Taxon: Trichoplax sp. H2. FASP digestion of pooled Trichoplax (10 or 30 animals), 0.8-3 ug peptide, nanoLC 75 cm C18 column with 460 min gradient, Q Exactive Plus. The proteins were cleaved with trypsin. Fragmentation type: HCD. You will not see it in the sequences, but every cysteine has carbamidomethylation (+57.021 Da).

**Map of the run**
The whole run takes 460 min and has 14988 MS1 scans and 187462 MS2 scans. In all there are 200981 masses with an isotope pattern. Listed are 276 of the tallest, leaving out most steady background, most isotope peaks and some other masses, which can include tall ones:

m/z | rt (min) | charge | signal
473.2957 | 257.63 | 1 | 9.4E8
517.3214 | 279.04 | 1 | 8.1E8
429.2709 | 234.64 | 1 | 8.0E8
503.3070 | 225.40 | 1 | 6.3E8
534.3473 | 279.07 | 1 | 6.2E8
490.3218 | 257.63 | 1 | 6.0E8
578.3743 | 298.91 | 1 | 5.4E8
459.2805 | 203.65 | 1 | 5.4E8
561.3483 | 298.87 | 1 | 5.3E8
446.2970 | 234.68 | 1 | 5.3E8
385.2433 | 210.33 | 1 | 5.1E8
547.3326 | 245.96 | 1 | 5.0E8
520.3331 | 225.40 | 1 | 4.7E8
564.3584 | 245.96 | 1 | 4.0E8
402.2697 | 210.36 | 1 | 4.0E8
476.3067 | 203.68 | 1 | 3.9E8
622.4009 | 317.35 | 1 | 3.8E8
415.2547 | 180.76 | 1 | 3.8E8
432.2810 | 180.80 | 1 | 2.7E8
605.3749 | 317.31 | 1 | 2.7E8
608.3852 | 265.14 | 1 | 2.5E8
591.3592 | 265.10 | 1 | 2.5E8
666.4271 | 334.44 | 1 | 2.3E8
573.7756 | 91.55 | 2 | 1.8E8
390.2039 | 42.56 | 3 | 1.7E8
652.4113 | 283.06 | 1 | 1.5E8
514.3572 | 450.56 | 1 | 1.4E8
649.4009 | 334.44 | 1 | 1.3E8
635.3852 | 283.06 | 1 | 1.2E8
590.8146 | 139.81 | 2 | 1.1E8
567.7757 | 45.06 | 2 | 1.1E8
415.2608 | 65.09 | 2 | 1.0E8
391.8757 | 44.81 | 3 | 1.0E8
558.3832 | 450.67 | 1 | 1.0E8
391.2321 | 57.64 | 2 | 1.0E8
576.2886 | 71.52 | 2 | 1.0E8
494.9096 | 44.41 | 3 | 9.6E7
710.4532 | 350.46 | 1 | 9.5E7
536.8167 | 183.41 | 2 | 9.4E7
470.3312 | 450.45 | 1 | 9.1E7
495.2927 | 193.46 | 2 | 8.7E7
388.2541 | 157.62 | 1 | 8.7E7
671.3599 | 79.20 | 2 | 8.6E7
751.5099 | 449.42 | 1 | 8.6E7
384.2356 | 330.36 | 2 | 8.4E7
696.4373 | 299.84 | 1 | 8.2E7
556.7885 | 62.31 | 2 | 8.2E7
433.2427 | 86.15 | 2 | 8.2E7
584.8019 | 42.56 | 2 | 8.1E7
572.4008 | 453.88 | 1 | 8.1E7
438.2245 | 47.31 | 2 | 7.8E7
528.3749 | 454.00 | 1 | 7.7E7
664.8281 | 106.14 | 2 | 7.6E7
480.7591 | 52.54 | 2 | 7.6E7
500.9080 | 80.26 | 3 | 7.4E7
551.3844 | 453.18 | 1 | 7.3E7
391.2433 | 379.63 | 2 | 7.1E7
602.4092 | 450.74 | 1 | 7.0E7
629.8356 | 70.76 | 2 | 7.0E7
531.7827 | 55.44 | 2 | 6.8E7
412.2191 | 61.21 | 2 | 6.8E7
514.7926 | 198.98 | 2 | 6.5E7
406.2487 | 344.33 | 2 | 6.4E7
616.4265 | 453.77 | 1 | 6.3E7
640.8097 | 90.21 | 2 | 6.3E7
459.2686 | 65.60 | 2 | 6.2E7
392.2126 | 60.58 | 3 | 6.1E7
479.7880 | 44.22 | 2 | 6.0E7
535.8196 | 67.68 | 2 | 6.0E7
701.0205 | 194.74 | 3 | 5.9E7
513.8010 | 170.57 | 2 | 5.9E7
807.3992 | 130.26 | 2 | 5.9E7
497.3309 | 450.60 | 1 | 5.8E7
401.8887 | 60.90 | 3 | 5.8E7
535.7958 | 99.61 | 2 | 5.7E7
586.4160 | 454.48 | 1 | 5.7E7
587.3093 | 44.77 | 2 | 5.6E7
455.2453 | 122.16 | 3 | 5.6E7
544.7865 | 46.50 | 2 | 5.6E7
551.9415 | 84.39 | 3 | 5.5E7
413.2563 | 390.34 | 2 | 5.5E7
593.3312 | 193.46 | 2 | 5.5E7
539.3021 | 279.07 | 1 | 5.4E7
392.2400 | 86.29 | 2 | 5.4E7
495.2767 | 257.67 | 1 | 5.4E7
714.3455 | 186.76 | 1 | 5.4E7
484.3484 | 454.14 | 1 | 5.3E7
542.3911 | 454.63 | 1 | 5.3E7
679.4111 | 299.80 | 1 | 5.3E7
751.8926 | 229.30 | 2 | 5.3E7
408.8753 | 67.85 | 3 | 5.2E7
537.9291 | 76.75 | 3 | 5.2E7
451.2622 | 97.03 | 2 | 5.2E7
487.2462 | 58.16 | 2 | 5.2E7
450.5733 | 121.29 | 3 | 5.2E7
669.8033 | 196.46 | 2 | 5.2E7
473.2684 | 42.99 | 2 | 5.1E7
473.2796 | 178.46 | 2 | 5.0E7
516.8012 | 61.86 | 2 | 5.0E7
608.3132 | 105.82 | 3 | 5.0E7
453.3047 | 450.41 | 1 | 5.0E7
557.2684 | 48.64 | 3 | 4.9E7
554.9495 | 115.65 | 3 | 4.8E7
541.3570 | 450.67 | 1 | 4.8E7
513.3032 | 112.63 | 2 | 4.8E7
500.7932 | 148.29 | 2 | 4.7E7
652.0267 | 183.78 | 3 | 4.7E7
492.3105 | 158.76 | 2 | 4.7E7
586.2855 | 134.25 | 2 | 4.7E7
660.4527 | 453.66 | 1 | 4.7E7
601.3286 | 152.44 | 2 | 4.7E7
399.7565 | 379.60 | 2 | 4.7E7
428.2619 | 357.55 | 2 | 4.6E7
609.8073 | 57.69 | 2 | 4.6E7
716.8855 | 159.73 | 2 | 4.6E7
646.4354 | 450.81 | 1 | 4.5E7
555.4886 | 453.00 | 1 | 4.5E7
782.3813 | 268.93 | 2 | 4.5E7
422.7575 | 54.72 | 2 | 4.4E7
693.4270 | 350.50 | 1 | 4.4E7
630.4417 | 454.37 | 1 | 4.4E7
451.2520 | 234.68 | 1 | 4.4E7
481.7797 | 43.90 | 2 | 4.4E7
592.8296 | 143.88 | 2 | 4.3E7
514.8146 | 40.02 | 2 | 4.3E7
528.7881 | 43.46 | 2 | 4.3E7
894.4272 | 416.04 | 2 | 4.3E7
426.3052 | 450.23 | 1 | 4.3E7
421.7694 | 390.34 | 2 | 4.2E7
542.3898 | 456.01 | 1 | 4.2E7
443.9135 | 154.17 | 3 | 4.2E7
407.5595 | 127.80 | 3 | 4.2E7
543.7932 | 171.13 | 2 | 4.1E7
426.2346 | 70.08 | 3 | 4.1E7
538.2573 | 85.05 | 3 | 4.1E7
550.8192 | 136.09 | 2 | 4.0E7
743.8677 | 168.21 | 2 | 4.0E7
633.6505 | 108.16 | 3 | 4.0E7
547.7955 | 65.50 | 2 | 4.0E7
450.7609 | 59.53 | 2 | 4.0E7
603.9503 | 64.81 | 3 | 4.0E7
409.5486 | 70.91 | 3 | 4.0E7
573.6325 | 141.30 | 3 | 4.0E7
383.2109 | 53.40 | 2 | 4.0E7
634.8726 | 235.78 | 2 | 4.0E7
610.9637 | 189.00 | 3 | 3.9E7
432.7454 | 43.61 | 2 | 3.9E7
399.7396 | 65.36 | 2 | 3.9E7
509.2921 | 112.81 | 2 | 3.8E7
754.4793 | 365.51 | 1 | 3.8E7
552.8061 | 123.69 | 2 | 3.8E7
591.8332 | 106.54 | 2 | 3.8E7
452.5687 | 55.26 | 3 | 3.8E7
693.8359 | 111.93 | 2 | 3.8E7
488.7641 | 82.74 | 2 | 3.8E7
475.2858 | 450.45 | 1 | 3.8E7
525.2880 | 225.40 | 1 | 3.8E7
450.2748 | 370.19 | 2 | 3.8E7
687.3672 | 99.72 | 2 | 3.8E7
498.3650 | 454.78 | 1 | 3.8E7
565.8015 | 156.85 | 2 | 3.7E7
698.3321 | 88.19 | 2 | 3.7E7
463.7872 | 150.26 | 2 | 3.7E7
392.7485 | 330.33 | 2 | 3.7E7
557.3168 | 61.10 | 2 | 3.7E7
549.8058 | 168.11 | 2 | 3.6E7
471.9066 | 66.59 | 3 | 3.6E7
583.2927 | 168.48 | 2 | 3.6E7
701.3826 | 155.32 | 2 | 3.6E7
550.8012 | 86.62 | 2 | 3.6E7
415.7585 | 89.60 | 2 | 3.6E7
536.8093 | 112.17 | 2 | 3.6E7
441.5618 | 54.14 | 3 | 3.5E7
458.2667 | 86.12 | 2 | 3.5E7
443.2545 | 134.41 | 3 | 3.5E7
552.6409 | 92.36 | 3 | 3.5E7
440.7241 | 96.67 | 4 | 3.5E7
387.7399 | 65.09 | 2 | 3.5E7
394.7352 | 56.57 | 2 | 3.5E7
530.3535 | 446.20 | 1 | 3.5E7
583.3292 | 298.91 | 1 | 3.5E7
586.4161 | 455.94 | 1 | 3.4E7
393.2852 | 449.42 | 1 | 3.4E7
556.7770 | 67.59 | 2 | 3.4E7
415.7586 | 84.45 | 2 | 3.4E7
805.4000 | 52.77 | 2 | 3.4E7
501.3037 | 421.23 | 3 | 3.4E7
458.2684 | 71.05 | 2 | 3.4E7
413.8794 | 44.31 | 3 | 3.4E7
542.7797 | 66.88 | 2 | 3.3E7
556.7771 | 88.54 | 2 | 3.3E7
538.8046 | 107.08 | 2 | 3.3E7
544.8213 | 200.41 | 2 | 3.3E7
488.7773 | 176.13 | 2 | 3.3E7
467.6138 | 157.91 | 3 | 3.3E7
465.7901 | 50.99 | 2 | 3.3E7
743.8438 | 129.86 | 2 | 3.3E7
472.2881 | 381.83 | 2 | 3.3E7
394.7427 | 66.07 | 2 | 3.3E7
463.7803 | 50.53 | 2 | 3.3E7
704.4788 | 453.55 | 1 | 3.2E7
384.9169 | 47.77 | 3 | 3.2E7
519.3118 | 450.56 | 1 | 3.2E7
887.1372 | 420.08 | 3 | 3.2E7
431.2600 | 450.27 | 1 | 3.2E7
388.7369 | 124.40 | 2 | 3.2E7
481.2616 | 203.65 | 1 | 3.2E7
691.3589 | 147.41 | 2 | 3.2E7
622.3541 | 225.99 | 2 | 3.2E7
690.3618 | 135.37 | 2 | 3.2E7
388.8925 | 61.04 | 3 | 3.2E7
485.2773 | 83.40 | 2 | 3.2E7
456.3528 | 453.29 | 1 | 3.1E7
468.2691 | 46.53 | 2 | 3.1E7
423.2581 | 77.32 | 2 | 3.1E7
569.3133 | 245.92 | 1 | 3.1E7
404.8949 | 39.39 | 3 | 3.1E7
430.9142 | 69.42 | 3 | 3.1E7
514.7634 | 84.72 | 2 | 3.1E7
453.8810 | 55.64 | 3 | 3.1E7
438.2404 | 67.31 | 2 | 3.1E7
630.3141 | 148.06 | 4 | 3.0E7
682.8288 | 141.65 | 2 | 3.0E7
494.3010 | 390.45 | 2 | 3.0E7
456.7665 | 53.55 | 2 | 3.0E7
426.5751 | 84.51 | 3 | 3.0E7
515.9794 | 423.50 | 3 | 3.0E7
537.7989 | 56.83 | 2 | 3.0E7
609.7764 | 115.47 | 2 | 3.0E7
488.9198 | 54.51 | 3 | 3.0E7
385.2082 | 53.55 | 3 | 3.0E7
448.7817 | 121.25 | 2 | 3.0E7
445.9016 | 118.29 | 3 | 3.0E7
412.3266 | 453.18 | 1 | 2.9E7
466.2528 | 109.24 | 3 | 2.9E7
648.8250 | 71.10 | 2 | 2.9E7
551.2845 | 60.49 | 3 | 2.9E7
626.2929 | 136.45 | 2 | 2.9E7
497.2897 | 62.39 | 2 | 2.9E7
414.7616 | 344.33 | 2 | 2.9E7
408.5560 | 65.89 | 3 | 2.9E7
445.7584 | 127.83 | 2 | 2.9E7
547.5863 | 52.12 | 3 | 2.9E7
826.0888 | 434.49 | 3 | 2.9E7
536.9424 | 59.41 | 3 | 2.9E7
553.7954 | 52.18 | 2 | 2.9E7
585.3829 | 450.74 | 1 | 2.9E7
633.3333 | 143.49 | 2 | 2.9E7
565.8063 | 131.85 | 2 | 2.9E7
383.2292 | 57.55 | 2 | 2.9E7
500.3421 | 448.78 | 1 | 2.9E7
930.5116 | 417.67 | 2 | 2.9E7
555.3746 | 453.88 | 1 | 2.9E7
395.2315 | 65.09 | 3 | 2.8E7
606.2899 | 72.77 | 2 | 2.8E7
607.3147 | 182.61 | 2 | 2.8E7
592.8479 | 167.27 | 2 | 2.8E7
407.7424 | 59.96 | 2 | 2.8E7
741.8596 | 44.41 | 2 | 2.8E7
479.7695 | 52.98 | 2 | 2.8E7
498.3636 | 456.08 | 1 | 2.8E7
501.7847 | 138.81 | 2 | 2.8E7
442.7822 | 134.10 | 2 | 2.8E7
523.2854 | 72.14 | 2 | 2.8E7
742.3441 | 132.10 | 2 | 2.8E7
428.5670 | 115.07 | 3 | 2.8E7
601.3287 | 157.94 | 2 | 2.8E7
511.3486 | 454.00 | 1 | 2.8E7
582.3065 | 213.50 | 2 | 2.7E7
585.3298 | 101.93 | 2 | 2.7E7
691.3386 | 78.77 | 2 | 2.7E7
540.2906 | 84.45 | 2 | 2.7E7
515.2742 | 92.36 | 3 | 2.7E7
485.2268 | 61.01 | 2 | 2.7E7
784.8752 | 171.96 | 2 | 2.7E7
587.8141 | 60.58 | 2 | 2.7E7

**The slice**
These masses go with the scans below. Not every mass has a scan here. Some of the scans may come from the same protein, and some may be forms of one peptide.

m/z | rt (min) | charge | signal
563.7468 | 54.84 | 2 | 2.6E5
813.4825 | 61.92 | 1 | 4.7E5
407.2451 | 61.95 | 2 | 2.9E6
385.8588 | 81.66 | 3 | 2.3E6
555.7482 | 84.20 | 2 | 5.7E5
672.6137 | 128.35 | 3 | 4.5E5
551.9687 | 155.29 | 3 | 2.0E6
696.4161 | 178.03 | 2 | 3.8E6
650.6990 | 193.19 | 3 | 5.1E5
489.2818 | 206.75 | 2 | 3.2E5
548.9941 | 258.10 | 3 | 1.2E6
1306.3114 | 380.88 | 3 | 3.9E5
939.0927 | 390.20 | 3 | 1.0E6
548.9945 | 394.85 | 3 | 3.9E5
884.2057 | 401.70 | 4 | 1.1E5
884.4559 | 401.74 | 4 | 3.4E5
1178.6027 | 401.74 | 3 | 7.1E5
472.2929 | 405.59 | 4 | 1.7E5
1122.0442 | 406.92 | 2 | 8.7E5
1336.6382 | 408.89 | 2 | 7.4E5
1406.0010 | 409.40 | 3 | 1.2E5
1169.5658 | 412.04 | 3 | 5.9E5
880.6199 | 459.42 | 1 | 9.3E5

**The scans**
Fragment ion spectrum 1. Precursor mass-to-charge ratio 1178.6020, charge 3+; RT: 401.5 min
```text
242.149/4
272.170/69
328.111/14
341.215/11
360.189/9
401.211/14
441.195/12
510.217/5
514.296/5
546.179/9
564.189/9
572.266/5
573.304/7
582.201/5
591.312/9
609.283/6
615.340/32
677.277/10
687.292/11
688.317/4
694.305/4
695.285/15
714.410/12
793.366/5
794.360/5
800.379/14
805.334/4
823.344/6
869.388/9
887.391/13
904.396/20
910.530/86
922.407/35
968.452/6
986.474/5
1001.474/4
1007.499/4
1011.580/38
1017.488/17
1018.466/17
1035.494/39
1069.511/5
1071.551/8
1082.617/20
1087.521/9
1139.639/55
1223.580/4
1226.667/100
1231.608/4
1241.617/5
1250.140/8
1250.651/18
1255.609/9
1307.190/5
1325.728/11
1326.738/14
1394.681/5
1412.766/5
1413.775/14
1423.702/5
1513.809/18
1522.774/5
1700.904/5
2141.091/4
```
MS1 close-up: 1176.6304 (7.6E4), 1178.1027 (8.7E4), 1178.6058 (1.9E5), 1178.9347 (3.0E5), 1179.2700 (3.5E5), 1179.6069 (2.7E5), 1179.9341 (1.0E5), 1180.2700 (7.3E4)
Leading candidate: ESDSYIQVLPVYPDDLSVTSVSGATPVVTLEPR - 99%
From: Death domain-containing protein (TRIADDRAFT_24276, B3RVS2, Trichoplax adhaerens)
Annotated peaks:
- y2, 272.170
- y3, 401.211
- y4, 514.296
- y5, 615.340
- y6, 714.410
- y8, 910.530
- y9, 1011.580
- y10, 1082.617
- y11, 1139.639
- y12, 1226.667
- y13, 1325.728
- y14, 1412.766
- y15, 1513.809
- y24 2+, 1250.140
- b5, 582.201
- b6, 695.285
- b7, 823.344
- b8, 922.407
- b9, 1035.494
- b11, 1231.608
- b12, 1394.681
- y24-NH3 2+, 1241.617
- b5-H2O, 564.189
- b6-H2O, 677.277
- b7-H2O, 805.334
- b8-H2O, 904.396
- b9-H2O, 1017.488
- b9-NH3, 1018.466
- a9, 1007.499
- IQ internal, 242.149
- PDD internal, 328.111
- IQV internal, 341.215
- PVY internal, 360.189
- PDDL internal, 441.195
- PVYPD internal, 572.266
- PVYPDD internal, 687.292
- y24 2+ 13C, 1250.651
- y13 13C, 1326.738

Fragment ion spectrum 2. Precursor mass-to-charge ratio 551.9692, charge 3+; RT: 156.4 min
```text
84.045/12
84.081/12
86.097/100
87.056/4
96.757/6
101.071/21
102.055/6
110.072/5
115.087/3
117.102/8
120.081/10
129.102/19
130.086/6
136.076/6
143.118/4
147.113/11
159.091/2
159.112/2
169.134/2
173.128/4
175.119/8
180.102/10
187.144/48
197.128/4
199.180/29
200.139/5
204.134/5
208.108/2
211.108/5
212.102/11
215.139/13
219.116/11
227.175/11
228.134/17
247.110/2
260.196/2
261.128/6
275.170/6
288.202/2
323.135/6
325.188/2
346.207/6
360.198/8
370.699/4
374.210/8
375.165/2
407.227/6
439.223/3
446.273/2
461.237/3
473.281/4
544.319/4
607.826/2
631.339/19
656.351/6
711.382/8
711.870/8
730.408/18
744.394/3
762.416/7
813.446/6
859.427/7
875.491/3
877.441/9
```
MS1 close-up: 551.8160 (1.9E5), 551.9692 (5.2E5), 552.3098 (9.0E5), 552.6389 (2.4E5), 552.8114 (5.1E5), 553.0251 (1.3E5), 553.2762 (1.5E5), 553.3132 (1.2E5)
Leading candidate: TIQPNLKDAEALANR - 99%
From: Death domain-containing protein (TRIADDRAFT_24276, B3RVS2, Trichoplax adhaerens)
Annotated peaks:
- y1, 175.119
- y3, 360.198
- y4, 473.281
- y5, 544.319
- y7, 744.394
- y8, 859.427
- y11 2+, 607.826
- y12 2+, 656.351
- b2, 215.139
- y13-H2O 2+, 711.382
- y13-NH3 2+, 711.870
- b2-H2O, 197.128
- b3-H2O, 325.188
- a2, 187.144
- imm E-H2O, 84.045
- imm K-NH3, 84.081
- imm L/I, 86.097
- imm N, 87.056
- imm Q, 101.071
- imm E, 102.055

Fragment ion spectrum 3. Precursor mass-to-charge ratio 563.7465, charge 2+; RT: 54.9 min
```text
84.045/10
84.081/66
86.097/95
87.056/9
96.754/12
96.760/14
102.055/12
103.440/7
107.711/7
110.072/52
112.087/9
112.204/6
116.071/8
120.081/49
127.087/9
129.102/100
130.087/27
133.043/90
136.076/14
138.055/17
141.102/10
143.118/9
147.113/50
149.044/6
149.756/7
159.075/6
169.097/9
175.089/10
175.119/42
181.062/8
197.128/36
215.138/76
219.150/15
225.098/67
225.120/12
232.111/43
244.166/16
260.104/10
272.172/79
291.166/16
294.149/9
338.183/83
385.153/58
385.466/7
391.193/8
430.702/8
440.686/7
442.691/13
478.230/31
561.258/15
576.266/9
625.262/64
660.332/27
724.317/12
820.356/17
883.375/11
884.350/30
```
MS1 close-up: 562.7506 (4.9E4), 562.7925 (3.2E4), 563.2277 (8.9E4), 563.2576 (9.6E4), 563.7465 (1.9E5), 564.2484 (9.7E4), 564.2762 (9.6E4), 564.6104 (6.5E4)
Leading candidate: EICVM[Oxidation]SSER - 99%
From: Death domain-containing protein (TRIADDRAFT_24276, B3RVS2, Trichoplax adhaerens)
Annotated peaks:
- y1, 175.119
- y3, 391.193
- y4, 478.230
- y5, 625.262
- y6, 724.317
- y7, 884.350
- y7 2+, 442.691
- y6-CH4SO, 660.332
- y7-CH4SO, 820.356
- b2-H2O, 225.120
- b3-H2O, 385.153
- a1, 102.055
- a2, 215.138
- imm E-H2O, 84.045
- imm L/I, 86.097
- imm R-NH3, 112.087
- imm C(cam), 133.043

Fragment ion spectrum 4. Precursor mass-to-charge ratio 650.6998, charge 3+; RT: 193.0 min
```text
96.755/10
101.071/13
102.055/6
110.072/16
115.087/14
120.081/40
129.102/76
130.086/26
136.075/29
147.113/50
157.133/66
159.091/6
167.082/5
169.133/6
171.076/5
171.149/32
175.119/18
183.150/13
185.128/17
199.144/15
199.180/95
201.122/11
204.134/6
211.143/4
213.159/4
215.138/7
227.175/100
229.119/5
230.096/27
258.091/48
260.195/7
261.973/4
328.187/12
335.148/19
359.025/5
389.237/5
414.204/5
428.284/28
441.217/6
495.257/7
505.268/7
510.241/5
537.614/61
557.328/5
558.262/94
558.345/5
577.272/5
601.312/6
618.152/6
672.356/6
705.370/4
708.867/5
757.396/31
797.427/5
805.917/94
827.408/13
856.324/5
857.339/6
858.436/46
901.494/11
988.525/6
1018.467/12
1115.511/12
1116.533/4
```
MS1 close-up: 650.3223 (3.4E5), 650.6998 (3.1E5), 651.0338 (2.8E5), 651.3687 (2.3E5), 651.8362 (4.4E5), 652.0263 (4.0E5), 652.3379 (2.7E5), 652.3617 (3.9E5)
Leading candidate: IIIPPNSVQSPVKIECR - 99%
From: Death domain-containing protein (TRIADDRAFT_24276, B3RVS2, Trichoplax adhaerens)
Annotated peaks:
- y1, 175.119
- y2, 335.148
- y4, 577.272
- y5, 705.370
- y7, 901.494
- y8, 988.525
- y12 2+, 708.867
- y13 2+, 757.396
- y14 2+, 805.917
- y14 3+, 537.614
- b2, 227.175
- a2, 199.180
- PPNSV internal, 495.257
- imm Q, 101.071
- imm E, 102.055
Probably co-isolated: ALPCWDEPAIK (2+), giving y1 147.113, b2 185.128, y2 260.195, y4 428.284, y5 557.328, y6 672.356, y7 858.436, y8 1018.467, y9 1115.511

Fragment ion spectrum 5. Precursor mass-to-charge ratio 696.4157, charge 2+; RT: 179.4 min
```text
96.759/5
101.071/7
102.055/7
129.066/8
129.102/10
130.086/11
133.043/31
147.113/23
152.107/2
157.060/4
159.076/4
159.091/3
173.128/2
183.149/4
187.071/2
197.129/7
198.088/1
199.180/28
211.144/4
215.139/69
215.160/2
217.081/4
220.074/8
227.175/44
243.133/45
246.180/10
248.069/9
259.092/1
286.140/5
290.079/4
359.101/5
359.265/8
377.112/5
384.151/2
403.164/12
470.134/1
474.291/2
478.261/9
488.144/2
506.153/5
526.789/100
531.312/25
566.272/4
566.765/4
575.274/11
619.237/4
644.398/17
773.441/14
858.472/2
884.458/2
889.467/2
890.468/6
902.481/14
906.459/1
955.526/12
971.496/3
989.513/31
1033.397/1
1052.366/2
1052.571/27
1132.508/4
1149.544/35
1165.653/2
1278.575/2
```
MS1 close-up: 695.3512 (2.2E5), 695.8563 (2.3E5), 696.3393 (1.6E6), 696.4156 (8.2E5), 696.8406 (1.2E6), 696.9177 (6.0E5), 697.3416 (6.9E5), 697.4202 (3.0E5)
Against scan 4, the neutral mass is about 558.26 Da lighter. Shared peaks include scan 4's b2. Moved by the same mass, divided by the ion's charge: that scan's y5 to 147.113 (y1 here), y13 2+ to 478.261 (y9 2+ here), y14 2+ to 526.789 (y10 2+ here).
Leading candidate: IIIPPNSVQSPVK - 99%
From: Death domain-containing protein (TRIADDRAFT_24276, B3RVS2, Trichoplax adhaerens)
Annotated peaks:
- y1, 147.113
- y2, 246.180
- y8, 858.472
- y9, 955.526
- y9 2+, 478.261
- y10, 1052.571
- y10 2+, 526.789
- y11, 1165.653
- b2, 227.175
- y1-H2O, 129.102
- y1-NH3, 130.086
- a2, 199.180
- imm Q, 101.071

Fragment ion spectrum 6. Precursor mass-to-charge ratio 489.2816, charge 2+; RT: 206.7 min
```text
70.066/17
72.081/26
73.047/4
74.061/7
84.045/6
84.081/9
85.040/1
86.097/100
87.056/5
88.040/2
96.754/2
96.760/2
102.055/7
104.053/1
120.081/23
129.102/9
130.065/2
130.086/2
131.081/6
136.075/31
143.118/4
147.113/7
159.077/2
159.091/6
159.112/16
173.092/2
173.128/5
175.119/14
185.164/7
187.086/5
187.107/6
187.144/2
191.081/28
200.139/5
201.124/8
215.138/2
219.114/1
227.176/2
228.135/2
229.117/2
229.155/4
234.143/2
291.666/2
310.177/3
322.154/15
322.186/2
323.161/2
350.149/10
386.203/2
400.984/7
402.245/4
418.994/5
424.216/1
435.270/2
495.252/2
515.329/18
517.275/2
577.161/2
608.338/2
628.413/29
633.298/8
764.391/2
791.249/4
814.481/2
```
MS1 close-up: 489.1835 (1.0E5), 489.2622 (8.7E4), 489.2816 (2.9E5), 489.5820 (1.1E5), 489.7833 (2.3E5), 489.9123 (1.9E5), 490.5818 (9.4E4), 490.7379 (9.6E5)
Leading candidate: YWIIQVR - 99%
From: Death domain-containing protein (TRIADDRAFT_24276, B3RVS2, Trichoplax adhaerens)
Annotated peaks:
- y1, 175.119
- y3, 402.245
- y4, 515.329
- y5, 628.413
- b2, 350.149
- a2, 322.154
- QV-CO internal, 200.139
- II internal, 227.176
- QV internal, 228.135
- imm V, 72.081
- imm Q-NH3, 84.045
- imm L/I, 86.097
- imm Y, 136.075
- imm W, 159.091
Probably co-isolated: SAGGIITAADLANYK (3+), giving y1 147.113, b2 159.077, y2 310.177, b5 386.203, y3 424.216, y4 495.252, y5 608.338

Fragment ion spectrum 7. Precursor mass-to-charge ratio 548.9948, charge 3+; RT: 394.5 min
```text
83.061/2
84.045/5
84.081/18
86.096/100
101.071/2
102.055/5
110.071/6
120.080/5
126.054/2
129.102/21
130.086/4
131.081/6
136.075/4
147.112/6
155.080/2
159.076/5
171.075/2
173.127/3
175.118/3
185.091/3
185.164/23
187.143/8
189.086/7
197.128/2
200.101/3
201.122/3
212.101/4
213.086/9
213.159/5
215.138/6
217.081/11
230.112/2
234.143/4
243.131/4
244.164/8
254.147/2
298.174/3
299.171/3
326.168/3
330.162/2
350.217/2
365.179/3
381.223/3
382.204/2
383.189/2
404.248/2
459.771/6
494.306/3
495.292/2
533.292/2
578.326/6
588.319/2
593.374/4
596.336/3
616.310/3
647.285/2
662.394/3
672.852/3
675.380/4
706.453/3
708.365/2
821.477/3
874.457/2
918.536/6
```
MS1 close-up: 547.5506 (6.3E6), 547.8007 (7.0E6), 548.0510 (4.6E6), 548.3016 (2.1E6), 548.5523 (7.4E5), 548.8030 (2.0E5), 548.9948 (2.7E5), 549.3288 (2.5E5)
Leading candidate: QAVTITLPDLVLHPK - 99%
From: Death domain-containing protein (TRIADDRAFT_24276, B3RVS2, Trichoplax adhaerens)
Annotated peaks:
- y1, 147.112
- y2, 244.164
- y3, 381.223
- y4, 494.306
- y5, 593.374
- y6, 706.453
- y7, 821.477
- y8, 918.536
- y8 2+, 459.771
- b2, 200.101
- b3, 299.171
- y1-H2O, 129.102
- y1-NH3, 130.086
- b4-H2O, 382.204
- b4-NH3, 383.189
- b5-H2O, 495.292
- b6-H2O, 596.336
- a1, 101.071
- VT-CO internal, 173.127
- PD-CO internal, 185.091
- LV-CO internal, 185.164
- TI-CO internal, 187.143
- TI-H2O internal, 197.128
- VT internal, 201.122
- PD internal, 213.086
- LV internal, 213.159
- TI internal, 215.138
- LPD internal, 326.168
- VLH internal, 350.217
- PDLVLH internal, 675.380
- imm Q-NH3, 84.045
- imm K-NH3, 84.081
- imm L/I, 86.096
- imm H, 110.071

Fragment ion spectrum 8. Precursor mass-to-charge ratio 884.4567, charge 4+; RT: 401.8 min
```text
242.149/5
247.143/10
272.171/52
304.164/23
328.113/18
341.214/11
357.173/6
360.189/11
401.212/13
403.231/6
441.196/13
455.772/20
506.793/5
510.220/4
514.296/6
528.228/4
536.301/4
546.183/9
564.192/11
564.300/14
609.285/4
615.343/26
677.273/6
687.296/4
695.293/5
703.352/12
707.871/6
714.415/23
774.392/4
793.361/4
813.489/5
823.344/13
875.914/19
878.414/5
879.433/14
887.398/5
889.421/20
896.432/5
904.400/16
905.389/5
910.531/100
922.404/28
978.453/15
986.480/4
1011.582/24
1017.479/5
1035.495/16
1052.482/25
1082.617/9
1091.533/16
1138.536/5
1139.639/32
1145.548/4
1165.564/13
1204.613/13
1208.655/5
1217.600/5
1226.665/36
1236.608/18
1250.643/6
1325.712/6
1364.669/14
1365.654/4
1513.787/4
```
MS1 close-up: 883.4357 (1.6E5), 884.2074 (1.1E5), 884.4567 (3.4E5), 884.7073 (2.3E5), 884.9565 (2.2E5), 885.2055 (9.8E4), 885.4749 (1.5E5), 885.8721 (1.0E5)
Leading candidate: ESDSYIQVLPVYPDDLSVTSVSGATPVVTLEPR at M+1 - 90%
From: Death domain-containing protein (TRIADDRAFT_24276, B3RVS2, Trichoplax adhaerens)
Annotated peaks:
- y2, 272.171
- y3, 401.212
- y4, 514.296
- y5, 615.343
- y6, 714.415
- y7, 813.489
- y8, 910.531
- y8 2+, 455.772
- y9, 1011.582
- y10, 1082.617
- y11, 1139.639
- y12, 1226.665
- b6, 695.293
- b7, 823.344
- b8, 922.404
- b9, 1035.495
- y12-H2O, 1208.655
- b5-H2O, 564.192
- b6-H2O, 677.273
- b8-H2O, 904.400
- b8-NH3, 905.389
- b9-H2O, 1017.479
- IQ internal, 242.149
- PDD internal, 328.113
- IQV internal, 341.214
- PVY internal, 360.189
- PDDL internal, 441.196
- PDDLS internal, 528.228
- PVYPDD internal, 687.296

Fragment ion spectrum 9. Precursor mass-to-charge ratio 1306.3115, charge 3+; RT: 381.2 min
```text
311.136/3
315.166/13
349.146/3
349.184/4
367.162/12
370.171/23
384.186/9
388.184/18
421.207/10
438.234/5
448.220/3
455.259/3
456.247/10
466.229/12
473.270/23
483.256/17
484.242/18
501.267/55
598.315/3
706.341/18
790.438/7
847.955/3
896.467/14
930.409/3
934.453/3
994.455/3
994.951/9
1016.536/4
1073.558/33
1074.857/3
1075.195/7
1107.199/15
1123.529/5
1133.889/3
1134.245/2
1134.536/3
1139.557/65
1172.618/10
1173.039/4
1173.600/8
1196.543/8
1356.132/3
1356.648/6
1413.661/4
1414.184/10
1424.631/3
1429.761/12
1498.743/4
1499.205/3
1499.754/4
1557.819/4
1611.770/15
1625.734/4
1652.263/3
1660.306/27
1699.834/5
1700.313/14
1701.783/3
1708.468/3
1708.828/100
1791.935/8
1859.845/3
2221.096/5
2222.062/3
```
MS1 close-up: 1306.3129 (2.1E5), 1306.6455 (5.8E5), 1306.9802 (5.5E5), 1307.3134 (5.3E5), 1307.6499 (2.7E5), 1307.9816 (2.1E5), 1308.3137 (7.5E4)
Leading candidate: SVSNLPPPEGIDVEFDEVSNPHQGTVVGPEGGTLISSR - 90%
From: Death domain-containing protein (TRIADDRAFT_24276, B3RVS2, Trichoplax adhaerens)
Annotated peaks:
- y3, 349.184
- y8, 790.438
- y10, 1016.536
- y11, 1073.558
- y12, 1172.618
- y15, 1429.761
- y16, 1557.819
- y17 2+, 847.955
- y18, 1791.935
- y18 2+, 896.467
- y22, 2221.096
- y27 2+, 1413.661
- y29 2+, 1498.743
- y31 2+, 1611.770
- y32 2+, 1660.306
- y33 2+, 1708.828
- b4, 388.184
- b5, 501.267
- b6, 598.315
- b29 2+, 1499.754
- y33-H2O 2+, 1699.834
- y33-NH3 2+, 1700.313
- b4-H2O, 370.171
- b5-H2O, 483.256
- b5-NH3, 484.242
- b27-NH3 2+, 1414.184
- a5, 473.270
- SNL internal, 315.166
- PPPE internal, 421.207

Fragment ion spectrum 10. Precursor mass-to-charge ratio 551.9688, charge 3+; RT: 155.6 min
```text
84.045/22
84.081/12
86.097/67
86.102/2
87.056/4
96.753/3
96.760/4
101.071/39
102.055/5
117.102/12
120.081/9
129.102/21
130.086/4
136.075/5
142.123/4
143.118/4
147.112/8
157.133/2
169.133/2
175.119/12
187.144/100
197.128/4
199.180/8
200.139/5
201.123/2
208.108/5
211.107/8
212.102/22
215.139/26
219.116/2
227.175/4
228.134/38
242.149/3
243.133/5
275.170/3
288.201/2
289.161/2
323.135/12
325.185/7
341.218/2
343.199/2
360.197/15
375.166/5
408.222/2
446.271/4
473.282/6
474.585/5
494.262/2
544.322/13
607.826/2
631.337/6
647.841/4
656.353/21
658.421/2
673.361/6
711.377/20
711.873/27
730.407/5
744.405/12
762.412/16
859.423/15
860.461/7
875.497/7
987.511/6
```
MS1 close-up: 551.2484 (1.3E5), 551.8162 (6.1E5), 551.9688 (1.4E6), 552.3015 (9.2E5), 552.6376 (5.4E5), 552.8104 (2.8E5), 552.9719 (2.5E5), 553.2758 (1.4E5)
The same precursor as scan 2. Shared peaks include that scan's y1, y3, y4, y5, y7, y8, y11 2+ and y12 2+.
Leading candidate: TIQPNLKDAEALANR - 99%
From: Death domain-containing protein (TRIADDRAFT_24276, B3RVS2, Trichoplax adhaerens)
Annotated peaks:
- y1, 175.119
- y2, 289.161
- y3, 360.197
- y4, 473.282
- y5, 544.322
- y6, 673.361
- y7, 744.405
- y8, 859.423
- y9, 987.511
- y9 2+, 494.262
- y11 2+, 607.826
- y12 2+, 656.353
- b2, 215.139
- b3, 343.199
- y13-H2O 2+, 711.377
- y13-NH3 2+, 711.873
- b2-H2O, 197.128
- b3-H2O, 325.185
- a2, 187.144
- NL-CO internal, 200.139
- PN internal, 212.102
- NL internal, 228.134
- IQ internal, 242.149
- imm E-H2O, 84.045
- imm K-NH3, 84.081
- imm L/I, 86.097
- imm N, 87.056
- imm Q, 101.071
- imm E, 102.055

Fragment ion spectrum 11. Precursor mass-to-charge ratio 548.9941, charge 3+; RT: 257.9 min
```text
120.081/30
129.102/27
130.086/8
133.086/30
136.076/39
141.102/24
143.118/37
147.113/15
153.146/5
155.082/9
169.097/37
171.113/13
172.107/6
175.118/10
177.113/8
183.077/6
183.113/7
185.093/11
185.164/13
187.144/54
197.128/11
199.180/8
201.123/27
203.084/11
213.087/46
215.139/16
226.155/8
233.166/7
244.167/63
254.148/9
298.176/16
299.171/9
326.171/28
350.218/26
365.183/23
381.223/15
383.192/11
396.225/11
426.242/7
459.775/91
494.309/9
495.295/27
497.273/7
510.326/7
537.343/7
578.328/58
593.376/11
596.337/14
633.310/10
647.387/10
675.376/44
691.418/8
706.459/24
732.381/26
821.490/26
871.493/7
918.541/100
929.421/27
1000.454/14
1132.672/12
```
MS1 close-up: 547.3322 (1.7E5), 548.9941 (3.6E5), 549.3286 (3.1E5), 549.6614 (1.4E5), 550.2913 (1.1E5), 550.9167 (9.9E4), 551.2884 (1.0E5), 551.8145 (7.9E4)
Same precursor as scan 7, but 137 min earlier. The peaks in common include scan 7's y2, y3, y4, y5, y6, y7, y8 and y8 2+.
Leading candidate: QAVTITLPDLVLHPK - 99%
From: Death domain-containing protein (TRIADDRAFT_24276, B3RVS2, Trichoplax adhaerens)
Annotated peaks:
- y1, 147.113
- y2, 244.167
- y3, 381.223
- y4, 494.309
- y5, 593.376
- y6, 706.459
- y7, 821.490
- y8, 918.541
- y8 2+, 459.775
- y10, 1132.672
- b3, 299.171
- y1-H2O, 129.102
- y1-NH3, 130.086
- y2-H2O, 226.155
- b2-NH3, 183.077
- b4-NH3, 383.192
- b5-H2O, 495.295
- b6-H2O, 596.337
- a2, 172.107
- LPD internal, 326.171
- VLH internal, 350.218

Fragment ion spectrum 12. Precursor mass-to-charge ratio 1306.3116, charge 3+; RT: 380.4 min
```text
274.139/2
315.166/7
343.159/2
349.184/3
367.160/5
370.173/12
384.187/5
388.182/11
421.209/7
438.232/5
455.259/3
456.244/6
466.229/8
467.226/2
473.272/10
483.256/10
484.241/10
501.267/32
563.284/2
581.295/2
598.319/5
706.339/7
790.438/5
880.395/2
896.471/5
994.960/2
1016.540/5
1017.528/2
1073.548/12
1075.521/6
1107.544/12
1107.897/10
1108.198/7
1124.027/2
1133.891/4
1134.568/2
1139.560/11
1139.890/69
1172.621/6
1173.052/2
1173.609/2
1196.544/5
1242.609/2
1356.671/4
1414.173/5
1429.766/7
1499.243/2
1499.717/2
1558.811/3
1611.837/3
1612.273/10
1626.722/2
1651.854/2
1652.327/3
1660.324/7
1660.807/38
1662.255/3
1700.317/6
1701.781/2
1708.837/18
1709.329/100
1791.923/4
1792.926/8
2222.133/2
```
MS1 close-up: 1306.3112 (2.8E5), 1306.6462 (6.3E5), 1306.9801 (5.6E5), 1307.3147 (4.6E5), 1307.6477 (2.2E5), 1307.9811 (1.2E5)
The same precursor as scan 9. The peaks in common include that scan's y10, y11, y12, y15, y18, y18 2+, y32 2+ and y33 2+.
Leading candidate: SVSNLPPPEGIDVEFDEVSNPHQGTVVGPEGGTLISSR - 90%
From: Death domain-containing protein (TRIADDRAFT_24276, B3RVS2, Trichoplax adhaerens)
Annotated peaks:
- y3, 349.184
- y8, 790.438
- y10, 1016.540
- y11, 1073.548
- y12, 1172.621
- y15, 1429.766
- y18, 1791.923
- y18 2+, 896.471
- y32 2+, 1660.324
- y33 2+, 1708.837
- b3, 274.139
- b4, 388.182
- b5, 501.267
- b6, 598.319
- b29 2+, 1499.717
- y33-NH3 2+, 1700.317
- b4-H2O, 370.173
- b5-H2O, 483.256
- b5-NH3, 484.241
- b6-NH3, 581.295
- b27-NH3 2+, 1414.173
- b32-H2O 2+, 1612.273
- a5, 473.272
- SNL internal, 315.166
- PPPE internal, 421.209
- y18 13C, 1792.926

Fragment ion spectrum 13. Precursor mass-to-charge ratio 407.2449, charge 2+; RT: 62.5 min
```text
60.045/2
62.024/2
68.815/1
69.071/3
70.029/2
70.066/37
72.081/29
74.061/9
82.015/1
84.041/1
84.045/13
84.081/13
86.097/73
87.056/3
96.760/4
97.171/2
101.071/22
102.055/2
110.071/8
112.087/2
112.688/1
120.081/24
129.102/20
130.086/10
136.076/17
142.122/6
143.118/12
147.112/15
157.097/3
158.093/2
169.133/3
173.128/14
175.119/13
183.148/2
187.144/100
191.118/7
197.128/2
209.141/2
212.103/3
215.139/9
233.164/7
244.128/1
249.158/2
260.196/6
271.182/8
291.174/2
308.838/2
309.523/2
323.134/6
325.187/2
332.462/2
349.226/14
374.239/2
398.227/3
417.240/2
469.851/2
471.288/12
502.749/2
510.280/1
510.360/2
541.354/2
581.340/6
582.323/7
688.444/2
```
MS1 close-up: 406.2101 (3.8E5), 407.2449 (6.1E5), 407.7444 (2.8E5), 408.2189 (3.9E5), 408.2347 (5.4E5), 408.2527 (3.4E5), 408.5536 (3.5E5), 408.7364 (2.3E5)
Leading candidate: TIQPNLK - 99%
From: Death domain-containing protein (TRIADDRAFT_24276, B3RVS2, Trichoplax adhaerens)
Annotated peaks:
- y1, 147.112
- y2, 260.196
- y3, 374.239
- y4, 471.288
- b2, 215.139
- y1-H2O, 129.102
- y1-NH3, 130.086
- y5-NH3, 582.323
- b2-H2O, 197.128
- b3-H2O, 325.187
- a1, 74.061
- a2, 187.144
- PN internal, 212.103
- imm P, 70.066
- imm Q-NH3, 84.045
- imm K-NH3, 84.081
- imm L/I, 86.097
- imm N, 87.056
- imm Q, 101.071

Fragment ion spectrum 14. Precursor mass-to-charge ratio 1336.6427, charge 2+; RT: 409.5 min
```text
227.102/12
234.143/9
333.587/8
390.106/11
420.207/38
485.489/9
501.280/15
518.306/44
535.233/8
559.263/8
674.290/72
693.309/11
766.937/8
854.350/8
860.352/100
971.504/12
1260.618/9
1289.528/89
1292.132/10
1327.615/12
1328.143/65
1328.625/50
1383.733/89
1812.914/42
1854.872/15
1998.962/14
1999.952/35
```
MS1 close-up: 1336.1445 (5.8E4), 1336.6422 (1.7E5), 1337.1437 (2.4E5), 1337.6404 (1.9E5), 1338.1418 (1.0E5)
Leading candidate: ICREDADISNDGGAIFSSFVPFVR - 60%
From: Death domain-containing protein (TRIADDRAFT_24276, B3RVS2, Trichoplax adhaerens), if the peptide is right
Annotated peaks:
- y4, 518.306
- y13, 1383.733
- y17, 1812.914
- y19, 1998.962
- b4, 559.263
- b5, 674.290
- b7, 860.352
- b11, 1289.528
- y4-NH3, 501.280

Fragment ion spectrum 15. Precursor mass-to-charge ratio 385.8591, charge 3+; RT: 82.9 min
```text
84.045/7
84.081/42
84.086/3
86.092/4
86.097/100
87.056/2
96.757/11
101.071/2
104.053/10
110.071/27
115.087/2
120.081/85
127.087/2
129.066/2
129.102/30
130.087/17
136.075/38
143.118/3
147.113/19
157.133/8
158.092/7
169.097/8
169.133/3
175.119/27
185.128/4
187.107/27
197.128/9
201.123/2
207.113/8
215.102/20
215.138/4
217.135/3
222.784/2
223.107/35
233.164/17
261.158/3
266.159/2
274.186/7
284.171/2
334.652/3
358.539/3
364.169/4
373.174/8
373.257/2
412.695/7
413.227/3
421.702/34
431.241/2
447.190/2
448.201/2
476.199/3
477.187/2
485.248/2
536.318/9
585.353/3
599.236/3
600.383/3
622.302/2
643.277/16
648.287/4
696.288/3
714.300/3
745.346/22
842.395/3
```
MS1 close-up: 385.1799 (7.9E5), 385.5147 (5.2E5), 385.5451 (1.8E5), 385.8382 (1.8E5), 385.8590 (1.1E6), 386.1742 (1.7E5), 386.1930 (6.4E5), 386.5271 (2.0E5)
Leading candidate: VDVPPGCFHK - 99%
From: Death domain-containing protein (TRIADDRAFT_24276, B3RVS2, Trichoplax adhaerens)
Annotated peaks:
- y1, 147.113
- y2, 284.171
- y3, 431.241
- y5, 648.287
- y6, 745.346
- y6 2+, 373.174
- y7, 842.395
- y7 2+, 421.702
- b2, 215.102
- y1-H2O, 129.102
- y1-NH3, 130.087
- y2-H2O, 266.159
- y3-H2O, 413.227
- a2, 187.107
- PGCFH internal, 599.236
- PPGCFH internal, 696.288
- imm K-NH3, 84.081
- imm H, 110.071
- imm F, 120.081

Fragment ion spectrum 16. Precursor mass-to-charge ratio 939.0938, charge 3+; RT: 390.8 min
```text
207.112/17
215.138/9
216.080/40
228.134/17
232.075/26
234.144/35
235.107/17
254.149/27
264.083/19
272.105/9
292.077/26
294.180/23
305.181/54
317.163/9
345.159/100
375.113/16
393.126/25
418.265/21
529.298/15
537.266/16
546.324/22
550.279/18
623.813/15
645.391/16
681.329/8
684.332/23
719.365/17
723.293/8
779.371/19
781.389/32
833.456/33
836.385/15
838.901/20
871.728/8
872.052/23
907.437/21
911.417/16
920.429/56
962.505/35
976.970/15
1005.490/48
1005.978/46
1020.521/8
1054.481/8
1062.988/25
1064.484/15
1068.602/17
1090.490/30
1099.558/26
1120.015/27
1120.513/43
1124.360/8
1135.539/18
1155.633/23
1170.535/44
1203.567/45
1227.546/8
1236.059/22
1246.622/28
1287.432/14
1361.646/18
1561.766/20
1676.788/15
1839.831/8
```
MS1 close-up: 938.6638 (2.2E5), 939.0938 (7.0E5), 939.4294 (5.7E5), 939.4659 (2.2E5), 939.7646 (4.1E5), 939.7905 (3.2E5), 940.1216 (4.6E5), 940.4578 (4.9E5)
Leading candidate: IACMTNDGLYDSLDFHEGMVQIASK - 99%
From: Death domain-containing protein (TRIADDRAFT_24276, B3RVS2, Trichoplax adhaerens)
Annotated peaks:
- y2, 234.144
- y3, 305.181
- y4, 418.265
- y5, 546.324
- y6, 645.391
- y8, 833.456
- y9, 962.505
- y10, 1099.558
- y10 2+, 550.279
- y11, 1246.622
- y11 2+, 623.813
- y12, 1361.646
- y12 2+, 681.329
- y14, 1561.766
- y14 2+, 781.389
- y15, 1676.788
- y15 2+, 838.901
- y16, 1839.831
- y16 2+, 920.429
- y17 2+, 976.970
- y18 2+, 1005.490
- y19 2+, 1062.988
- y20 2+, 1120.015
- y21 2+, 1170.535
- y22 2+, 1236.059
- b3, 345.159
- y5-NH3, 529.298
- y16-H2O 2+, 911.417
- y19-NH3 2+, 1054.481
- y22-NH3 2+, 1227.546
- a3, 317.163
- VQ internal, 228.134
- AC internal, 232.075
- CM-CO internal, 264.083
- CM internal, 292.077
- CMT-H2O internal, 375.113
- CMT internal, 393.126
- y20 2+ 13C, 1120.513

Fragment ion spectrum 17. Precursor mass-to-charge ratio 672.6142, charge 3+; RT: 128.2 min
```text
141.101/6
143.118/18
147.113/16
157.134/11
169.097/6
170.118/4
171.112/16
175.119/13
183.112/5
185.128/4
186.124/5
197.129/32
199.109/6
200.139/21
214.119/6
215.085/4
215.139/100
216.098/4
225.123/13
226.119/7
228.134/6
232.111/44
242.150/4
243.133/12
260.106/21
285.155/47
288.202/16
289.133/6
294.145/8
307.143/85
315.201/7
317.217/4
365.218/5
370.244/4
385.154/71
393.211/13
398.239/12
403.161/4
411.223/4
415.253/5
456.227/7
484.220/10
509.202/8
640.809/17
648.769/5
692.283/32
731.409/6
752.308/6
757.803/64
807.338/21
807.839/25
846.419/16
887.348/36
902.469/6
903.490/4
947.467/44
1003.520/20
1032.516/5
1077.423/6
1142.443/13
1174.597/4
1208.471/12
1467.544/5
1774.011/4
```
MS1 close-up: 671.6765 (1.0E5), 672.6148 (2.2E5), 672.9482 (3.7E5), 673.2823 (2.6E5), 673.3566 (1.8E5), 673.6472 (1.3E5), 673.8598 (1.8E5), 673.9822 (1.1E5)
Leading candidate: EICVMSSERGDGWSDCK - 99%
From: Death domain-containing protein (TRIADDRAFT_24276, B3RVS2, Trichoplax adhaerens)
Annotated peaks:
- y1, 147.113
- y2, 307.143
- y4, 509.202
- y6, 752.308
- y11 2+, 648.769
- y12 2+, 692.283
- y13 2+, 757.803
- y15 2+, 887.348
- b2, 243.133
- b3, 403.161
- b7, 807.338
- y2-H2O, 289.133
- b2-H2O, 225.123
- b3-H2O, 385.154
- b4-H2O, 484.220
- a2, 215.139
- CV-CO internal, 232.111
- CV internal, 260.106

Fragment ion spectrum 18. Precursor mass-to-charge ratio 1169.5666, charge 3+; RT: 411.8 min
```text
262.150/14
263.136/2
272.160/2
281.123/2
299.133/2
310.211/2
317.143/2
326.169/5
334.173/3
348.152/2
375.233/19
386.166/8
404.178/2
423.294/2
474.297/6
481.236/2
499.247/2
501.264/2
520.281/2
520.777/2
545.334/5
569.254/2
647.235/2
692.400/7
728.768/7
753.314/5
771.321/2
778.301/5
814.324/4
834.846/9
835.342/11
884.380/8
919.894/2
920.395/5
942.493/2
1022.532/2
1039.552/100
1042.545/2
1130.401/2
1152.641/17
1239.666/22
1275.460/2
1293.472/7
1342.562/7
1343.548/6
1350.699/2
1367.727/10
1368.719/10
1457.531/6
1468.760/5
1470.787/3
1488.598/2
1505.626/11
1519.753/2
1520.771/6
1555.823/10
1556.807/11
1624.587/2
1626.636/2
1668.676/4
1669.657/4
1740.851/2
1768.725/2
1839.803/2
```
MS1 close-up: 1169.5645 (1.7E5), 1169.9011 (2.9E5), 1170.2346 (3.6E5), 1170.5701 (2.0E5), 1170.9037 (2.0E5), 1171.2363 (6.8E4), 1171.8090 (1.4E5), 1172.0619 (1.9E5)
Leading candidate: VLPIDENSDDDEYYVAISTQSLPSYFAVISR - 99%
From: Death domain-containing protein (TRIADDRAFT_24276, B3RVS2, Trichoplax adhaerens)
Annotated peaks:
- y2, 262.150
- y3, 375.233
- y4, 474.297
- y5, 545.334
- y6, 692.400
- y8, 942.493
- y9, 1039.552
- y9 2+, 520.281
- y10, 1152.641
- y11, 1239.666
- y12, 1367.727
- y13, 1468.760
- y14, 1555.823
- b3, 310.211
- b4, 423.294
- b12, 1342.562
- b13, 1505.626
- b14, 1668.676
- y9-NH3, 1022.532
- y12-NH3, 1350.699
- b13-NH3, 1488.598
- YV internal, 263.136
- AIS internal, 272.160
- STQ-H2O internal, 299.133
- STQ internal, 317.143
- PID internal, 326.169
- YVA internal, 334.173
- PSY internal, 348.152
- STQS internal, 404.178
- PIDEN internal, 569.254
- y12 13C, 1368.719

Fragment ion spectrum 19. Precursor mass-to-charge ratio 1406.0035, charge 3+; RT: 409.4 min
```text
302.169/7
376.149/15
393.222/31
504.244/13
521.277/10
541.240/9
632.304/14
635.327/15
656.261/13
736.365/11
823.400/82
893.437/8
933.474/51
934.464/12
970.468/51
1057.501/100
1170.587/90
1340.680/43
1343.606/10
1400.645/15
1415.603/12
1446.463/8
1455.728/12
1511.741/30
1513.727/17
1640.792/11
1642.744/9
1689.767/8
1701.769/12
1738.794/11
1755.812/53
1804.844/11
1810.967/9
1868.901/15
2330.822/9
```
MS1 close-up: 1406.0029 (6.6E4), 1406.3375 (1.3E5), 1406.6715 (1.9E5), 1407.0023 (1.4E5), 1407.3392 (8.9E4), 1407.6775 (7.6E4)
Leading candidate: SITPYDKQPQWEDITDSTEIIDEGNGILSFSTNQFAR - 90%
From: Death domain-containing protein (TRIADDRAFT_24276, B3RVS2, Trichoplax adhaerens)
Annotated peaks:
- y3, 393.222
- y4, 521.277
- y5, 635.327
- y6, 736.365
- y7, 823.400
- y8, 970.468
- y9, 1057.501
- y10, 1170.587
- y12, 1340.680
- y14, 1511.741
- y15, 1640.792
- y16, 1755.812
- y17, 1868.901
- b3, 302.169
- b8, 933.474
- b14, 1701.769
- y4-NH3, 504.244
- y16-NH3, 1738.794
- PYD internal, 376.149
- PQWE internal, 541.240
- PYDKQ internal, 632.304
- PQWED internal, 656.261

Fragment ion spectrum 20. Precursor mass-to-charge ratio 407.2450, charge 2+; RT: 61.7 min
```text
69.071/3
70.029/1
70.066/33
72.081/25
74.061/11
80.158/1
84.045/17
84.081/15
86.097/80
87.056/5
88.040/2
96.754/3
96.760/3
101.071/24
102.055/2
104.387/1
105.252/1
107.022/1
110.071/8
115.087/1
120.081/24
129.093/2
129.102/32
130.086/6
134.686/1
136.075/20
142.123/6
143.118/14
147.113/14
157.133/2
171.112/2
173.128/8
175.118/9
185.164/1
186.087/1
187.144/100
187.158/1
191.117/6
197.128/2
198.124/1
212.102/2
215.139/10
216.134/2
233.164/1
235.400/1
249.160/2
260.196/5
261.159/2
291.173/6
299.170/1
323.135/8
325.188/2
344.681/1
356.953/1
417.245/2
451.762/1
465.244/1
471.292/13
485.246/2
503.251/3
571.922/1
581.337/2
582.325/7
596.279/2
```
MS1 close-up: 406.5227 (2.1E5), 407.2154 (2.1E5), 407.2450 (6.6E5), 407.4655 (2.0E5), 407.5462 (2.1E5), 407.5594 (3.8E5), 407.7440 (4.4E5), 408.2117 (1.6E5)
Same precursor as scan 13. The peaks in common include that scan's b2, y1, y2 and y4.
Leading candidate: TIQPNLK - 85%
From: Death domain-containing protein (TRIADDRAFT_24276, B3RVS2, Trichoplax adhaerens)
Annotated peaks:
- y1, 147.113
- y2, 260.196
- y4, 471.292
- b2, 215.139
- y1-H2O, 129.102
- y1-NH3, 130.086
- y5-NH3, 582.325
- b2-H2O, 197.128
- b3-H2O, 325.188
- a1, 74.061
- a2, 187.144
- PN internal, 212.102
- imm P, 70.066
- imm Q-NH3, 84.045
- imm K-NH3, 84.081
- imm L/I, 86.097
- imm N, 87.056
- imm Q, 101.071

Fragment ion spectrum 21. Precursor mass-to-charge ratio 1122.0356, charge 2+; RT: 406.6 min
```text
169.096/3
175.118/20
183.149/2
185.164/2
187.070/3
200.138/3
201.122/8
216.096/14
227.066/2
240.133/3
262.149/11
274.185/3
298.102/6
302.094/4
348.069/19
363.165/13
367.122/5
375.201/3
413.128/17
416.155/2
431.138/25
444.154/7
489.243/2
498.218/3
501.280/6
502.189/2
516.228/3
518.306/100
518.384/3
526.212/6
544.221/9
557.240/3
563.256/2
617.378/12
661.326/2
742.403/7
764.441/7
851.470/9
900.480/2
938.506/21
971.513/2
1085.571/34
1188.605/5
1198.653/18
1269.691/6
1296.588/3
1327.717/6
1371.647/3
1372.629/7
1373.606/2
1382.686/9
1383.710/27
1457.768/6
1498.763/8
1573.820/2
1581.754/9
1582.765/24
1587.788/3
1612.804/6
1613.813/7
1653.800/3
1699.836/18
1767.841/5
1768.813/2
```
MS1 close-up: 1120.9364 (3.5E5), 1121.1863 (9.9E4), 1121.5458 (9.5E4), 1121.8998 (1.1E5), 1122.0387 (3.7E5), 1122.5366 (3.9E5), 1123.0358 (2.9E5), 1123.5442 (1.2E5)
Leading candidate: EDADISNDGGAIFSSFVPFVR - 99%
From: Death domain-containing protein (TRIADDRAFT_24276, B3RVS2, Trichoplax adhaerens)
Annotated peaks:
- y1, 175.118
- y2, 274.185
- y4, 518.306
- y5, 617.378
- y6, 764.441
- y7, 851.470
- y8, 938.506
- y9, 1085.571
- y10, 1198.653
- y11, 1269.691
- y14, 1498.763
- y15, 1612.804
- y16, 1699.836
- b4, 431.138
- b5, 544.221
- y4-NH3, 501.280
- b2-H2O, 227.066
- b3-H2O, 298.102
- b4-H2O, 413.128
- b5-H2O, 526.212
- a5, 516.228
- DA internal, 187.070
- IS internal, 201.122
- DAD internal, 302.094
- y15 13C, 1613.813

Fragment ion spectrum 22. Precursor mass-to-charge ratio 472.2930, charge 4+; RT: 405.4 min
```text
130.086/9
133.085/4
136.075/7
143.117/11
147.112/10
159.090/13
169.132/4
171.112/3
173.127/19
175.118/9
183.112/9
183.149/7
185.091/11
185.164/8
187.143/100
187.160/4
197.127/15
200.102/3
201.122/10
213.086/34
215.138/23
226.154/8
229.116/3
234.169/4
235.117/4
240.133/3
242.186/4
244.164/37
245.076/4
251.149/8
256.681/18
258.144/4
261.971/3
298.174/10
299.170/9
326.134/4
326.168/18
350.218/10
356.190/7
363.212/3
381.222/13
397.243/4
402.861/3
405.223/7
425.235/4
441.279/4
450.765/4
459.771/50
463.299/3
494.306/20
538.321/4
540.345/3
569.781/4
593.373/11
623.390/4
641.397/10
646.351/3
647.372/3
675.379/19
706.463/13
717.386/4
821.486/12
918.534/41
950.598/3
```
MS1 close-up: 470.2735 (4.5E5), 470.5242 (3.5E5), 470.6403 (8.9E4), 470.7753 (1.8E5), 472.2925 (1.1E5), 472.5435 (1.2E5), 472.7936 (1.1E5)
Compared with scan 7, the neutral mass is about 241.18 Da heavier. The peaks in common include scan 7's y2, y3, y4, y5, y6, y7, y8 and y8 2+. Moved by the same mass: scan 7's b2 to 441.279 (b4 here), b3 to 540.345 (b5 here).
Leading candidate: LKQAVTITLPDLVLHPK - 99%
From: Death domain-containing protein (TRIADDRAFT_24276, B3RVS2, Trichoplax adhaerens)
Annotated peaks:
- y1, 147.112
- y2, 244.164
- y3, 381.222
- y4, 494.306
- y5, 593.373
- y6, 706.463
- y7, 821.486
- y8, 918.534
- y8 2+, 459.771
- b2, 242.186
- b4, 441.279
- b5, 540.345
- b6, 641.397
- y1-NH3, 130.086
- y2-H2O, 226.154
- y3-H2O, 363.212
- y8-H2O 2+, 450.765
- b9-H2O, 950.598
- QAV internal, 299.170
- LPD internal, 326.168
- VLH internal, 350.218
- PDLV internal, 425.235
- LVLH internal, 463.299
- PDLVL internal, 538.321
- PDLVLH internal, 675.379

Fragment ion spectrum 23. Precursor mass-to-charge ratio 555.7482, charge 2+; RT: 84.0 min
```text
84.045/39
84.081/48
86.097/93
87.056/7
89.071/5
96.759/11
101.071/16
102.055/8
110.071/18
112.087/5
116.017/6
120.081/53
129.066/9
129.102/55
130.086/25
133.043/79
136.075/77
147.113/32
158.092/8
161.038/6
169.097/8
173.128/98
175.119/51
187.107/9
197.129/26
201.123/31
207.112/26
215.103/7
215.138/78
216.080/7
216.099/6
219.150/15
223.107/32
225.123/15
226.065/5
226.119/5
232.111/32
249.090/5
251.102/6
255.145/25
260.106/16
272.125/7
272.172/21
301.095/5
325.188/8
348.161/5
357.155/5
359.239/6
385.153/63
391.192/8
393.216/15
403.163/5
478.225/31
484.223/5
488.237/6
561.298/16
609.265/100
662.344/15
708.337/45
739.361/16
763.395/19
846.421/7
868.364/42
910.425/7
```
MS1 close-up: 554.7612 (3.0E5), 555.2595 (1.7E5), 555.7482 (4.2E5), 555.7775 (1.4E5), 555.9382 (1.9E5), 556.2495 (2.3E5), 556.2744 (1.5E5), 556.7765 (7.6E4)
Against scan 3, the neutral mass is about 16.00 Da lighter. Shared peaks include scan 3's y1, y3 and y4. Shifted by that mass: scan 3's y5 to 609.265, y6 to 708.337, y7 to 868.364.
Leading candidate: EICVMSSER - 99%
From: Death domain-containing protein (TRIADDRAFT_24276, B3RVS2, Trichoplax adhaerens)
Annotated peaks:
- y1, 175.119
- y3, 391.192
- y4, 478.225
- y5, 609.265
- y6, 708.337
- y7, 868.364
- b3, 403.163
- y1-NH3, 158.092
- b2-H2O, 225.123
- b3-H2O, 385.153
- b4-H2O, 484.223
- a1, 102.055
- a2, 215.138
- imm E-H2O, 84.045
- imm L/I, 86.097
- imm R-NH3, 112.087
- imm C(cam), 133.043
Probably co-isolated: SIM[Oxidation]TTSDIAR (2+), giving b2 201.123, b3 348.161, y3 359.239, y5 561.298, y6 662.344, y7 763.395, y8 910.425

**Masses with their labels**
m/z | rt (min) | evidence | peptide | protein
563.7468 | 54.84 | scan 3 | EICVM[Oxidation]SSER | Death domain-containing protein (B3RVS2)
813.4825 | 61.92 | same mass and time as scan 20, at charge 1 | TIQPNLK | Death domain-containing protein (B3RVS2)
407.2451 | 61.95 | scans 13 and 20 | TIQPNLK | Death domain-containing protein (B3RVS2)
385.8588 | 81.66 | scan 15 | VDVPPGCFHK | Death domain-containing protein (B3RVS2)
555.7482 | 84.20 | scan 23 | EICVMSSER | Death domain-containing protein (B3RVS2)
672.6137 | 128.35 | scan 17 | EICVMSSERGDGWSDCK | Death domain-containing protein (B3RVS2)
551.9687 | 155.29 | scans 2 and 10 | TIQPNLKDAEALANR | Death domain-containing protein (B3RVS2)
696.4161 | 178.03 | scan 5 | IIIPPNSVQSPVK | Death domain-containing protein (B3RVS2)
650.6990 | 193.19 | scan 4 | IIIPPNSVQSPVKIECR | Death domain-containing protein (B3RVS2)
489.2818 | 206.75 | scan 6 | YWIIQVR | Death domain-containing protein (B3RVS2)
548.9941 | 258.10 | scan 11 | QAVTITLPDLVLHPK | Death domain-containing protein (B3RVS2)
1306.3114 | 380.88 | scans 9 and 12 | SVSNLPPPEGIDVEFDEVSNPHQGTVVGPEGGTLISSR | Death domain-containing protein (B3RVS2)
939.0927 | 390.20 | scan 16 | IACMTNDGLYDSLDFHEGMVQIASK | Death domain-containing protein (B3RVS2)
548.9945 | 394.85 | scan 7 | QAVTITLPDLVLHPK | Death domain-containing protein (B3RVS2)
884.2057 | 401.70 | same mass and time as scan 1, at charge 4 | ESDSYIQVLPVYPDDLSVTSVSGATPVVTLEPR | Death domain-containing protein (B3RVS2)
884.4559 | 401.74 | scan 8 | ESDSYIQVLPVYPDDLSVTSVSGATPVVTLEPR at M+1 | Death domain-containing protein (B3RVS2)
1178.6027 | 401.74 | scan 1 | ESDSYIQVLPVYPDDLSVTSVSGATPVVTLEPR | Death domain-containing protein (B3RVS2)
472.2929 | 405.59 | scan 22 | LKQAVTITLPDLVLHPK | Death domain-containing protein (B3RVS2)
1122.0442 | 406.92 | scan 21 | EDADISNDGGAIFSSFVPFVR | Death domain-containing protein (B3RVS2)
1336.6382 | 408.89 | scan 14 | ICREDADISNDGGAIFSSFVPFVR (uncertain) | Death domain-containing protein (B3RVS2), if the peptide is right
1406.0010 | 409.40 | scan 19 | SITPYDKQPQWEDITDSTEIIDEGNGILSFSTNQFAR | Death domain-containing protein (B3RVS2)
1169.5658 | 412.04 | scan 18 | VLPIDENSDDDEYYVAISTQSLPSYFAVISR | Death domain-containing protein (B3RVS2)
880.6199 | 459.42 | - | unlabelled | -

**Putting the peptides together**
- Scans 1, 2, 3, 4, 5, 6, 7, 8, 9, 10, 11, 12, 13, 15, 16, 17, 18, 19, 20, 21, 22 and 23: 16 peptides of Death domain-containing protein (TRIADDRAFT_24276, B3RVS2, Trichoplax adhaerens). These scans cover residues 20-57, 62-78, 89-103, 134-150, 154-184, 188-251, 254-270, 282-325 and 366-390 of its 733 residues. Scan 14 may belong here too.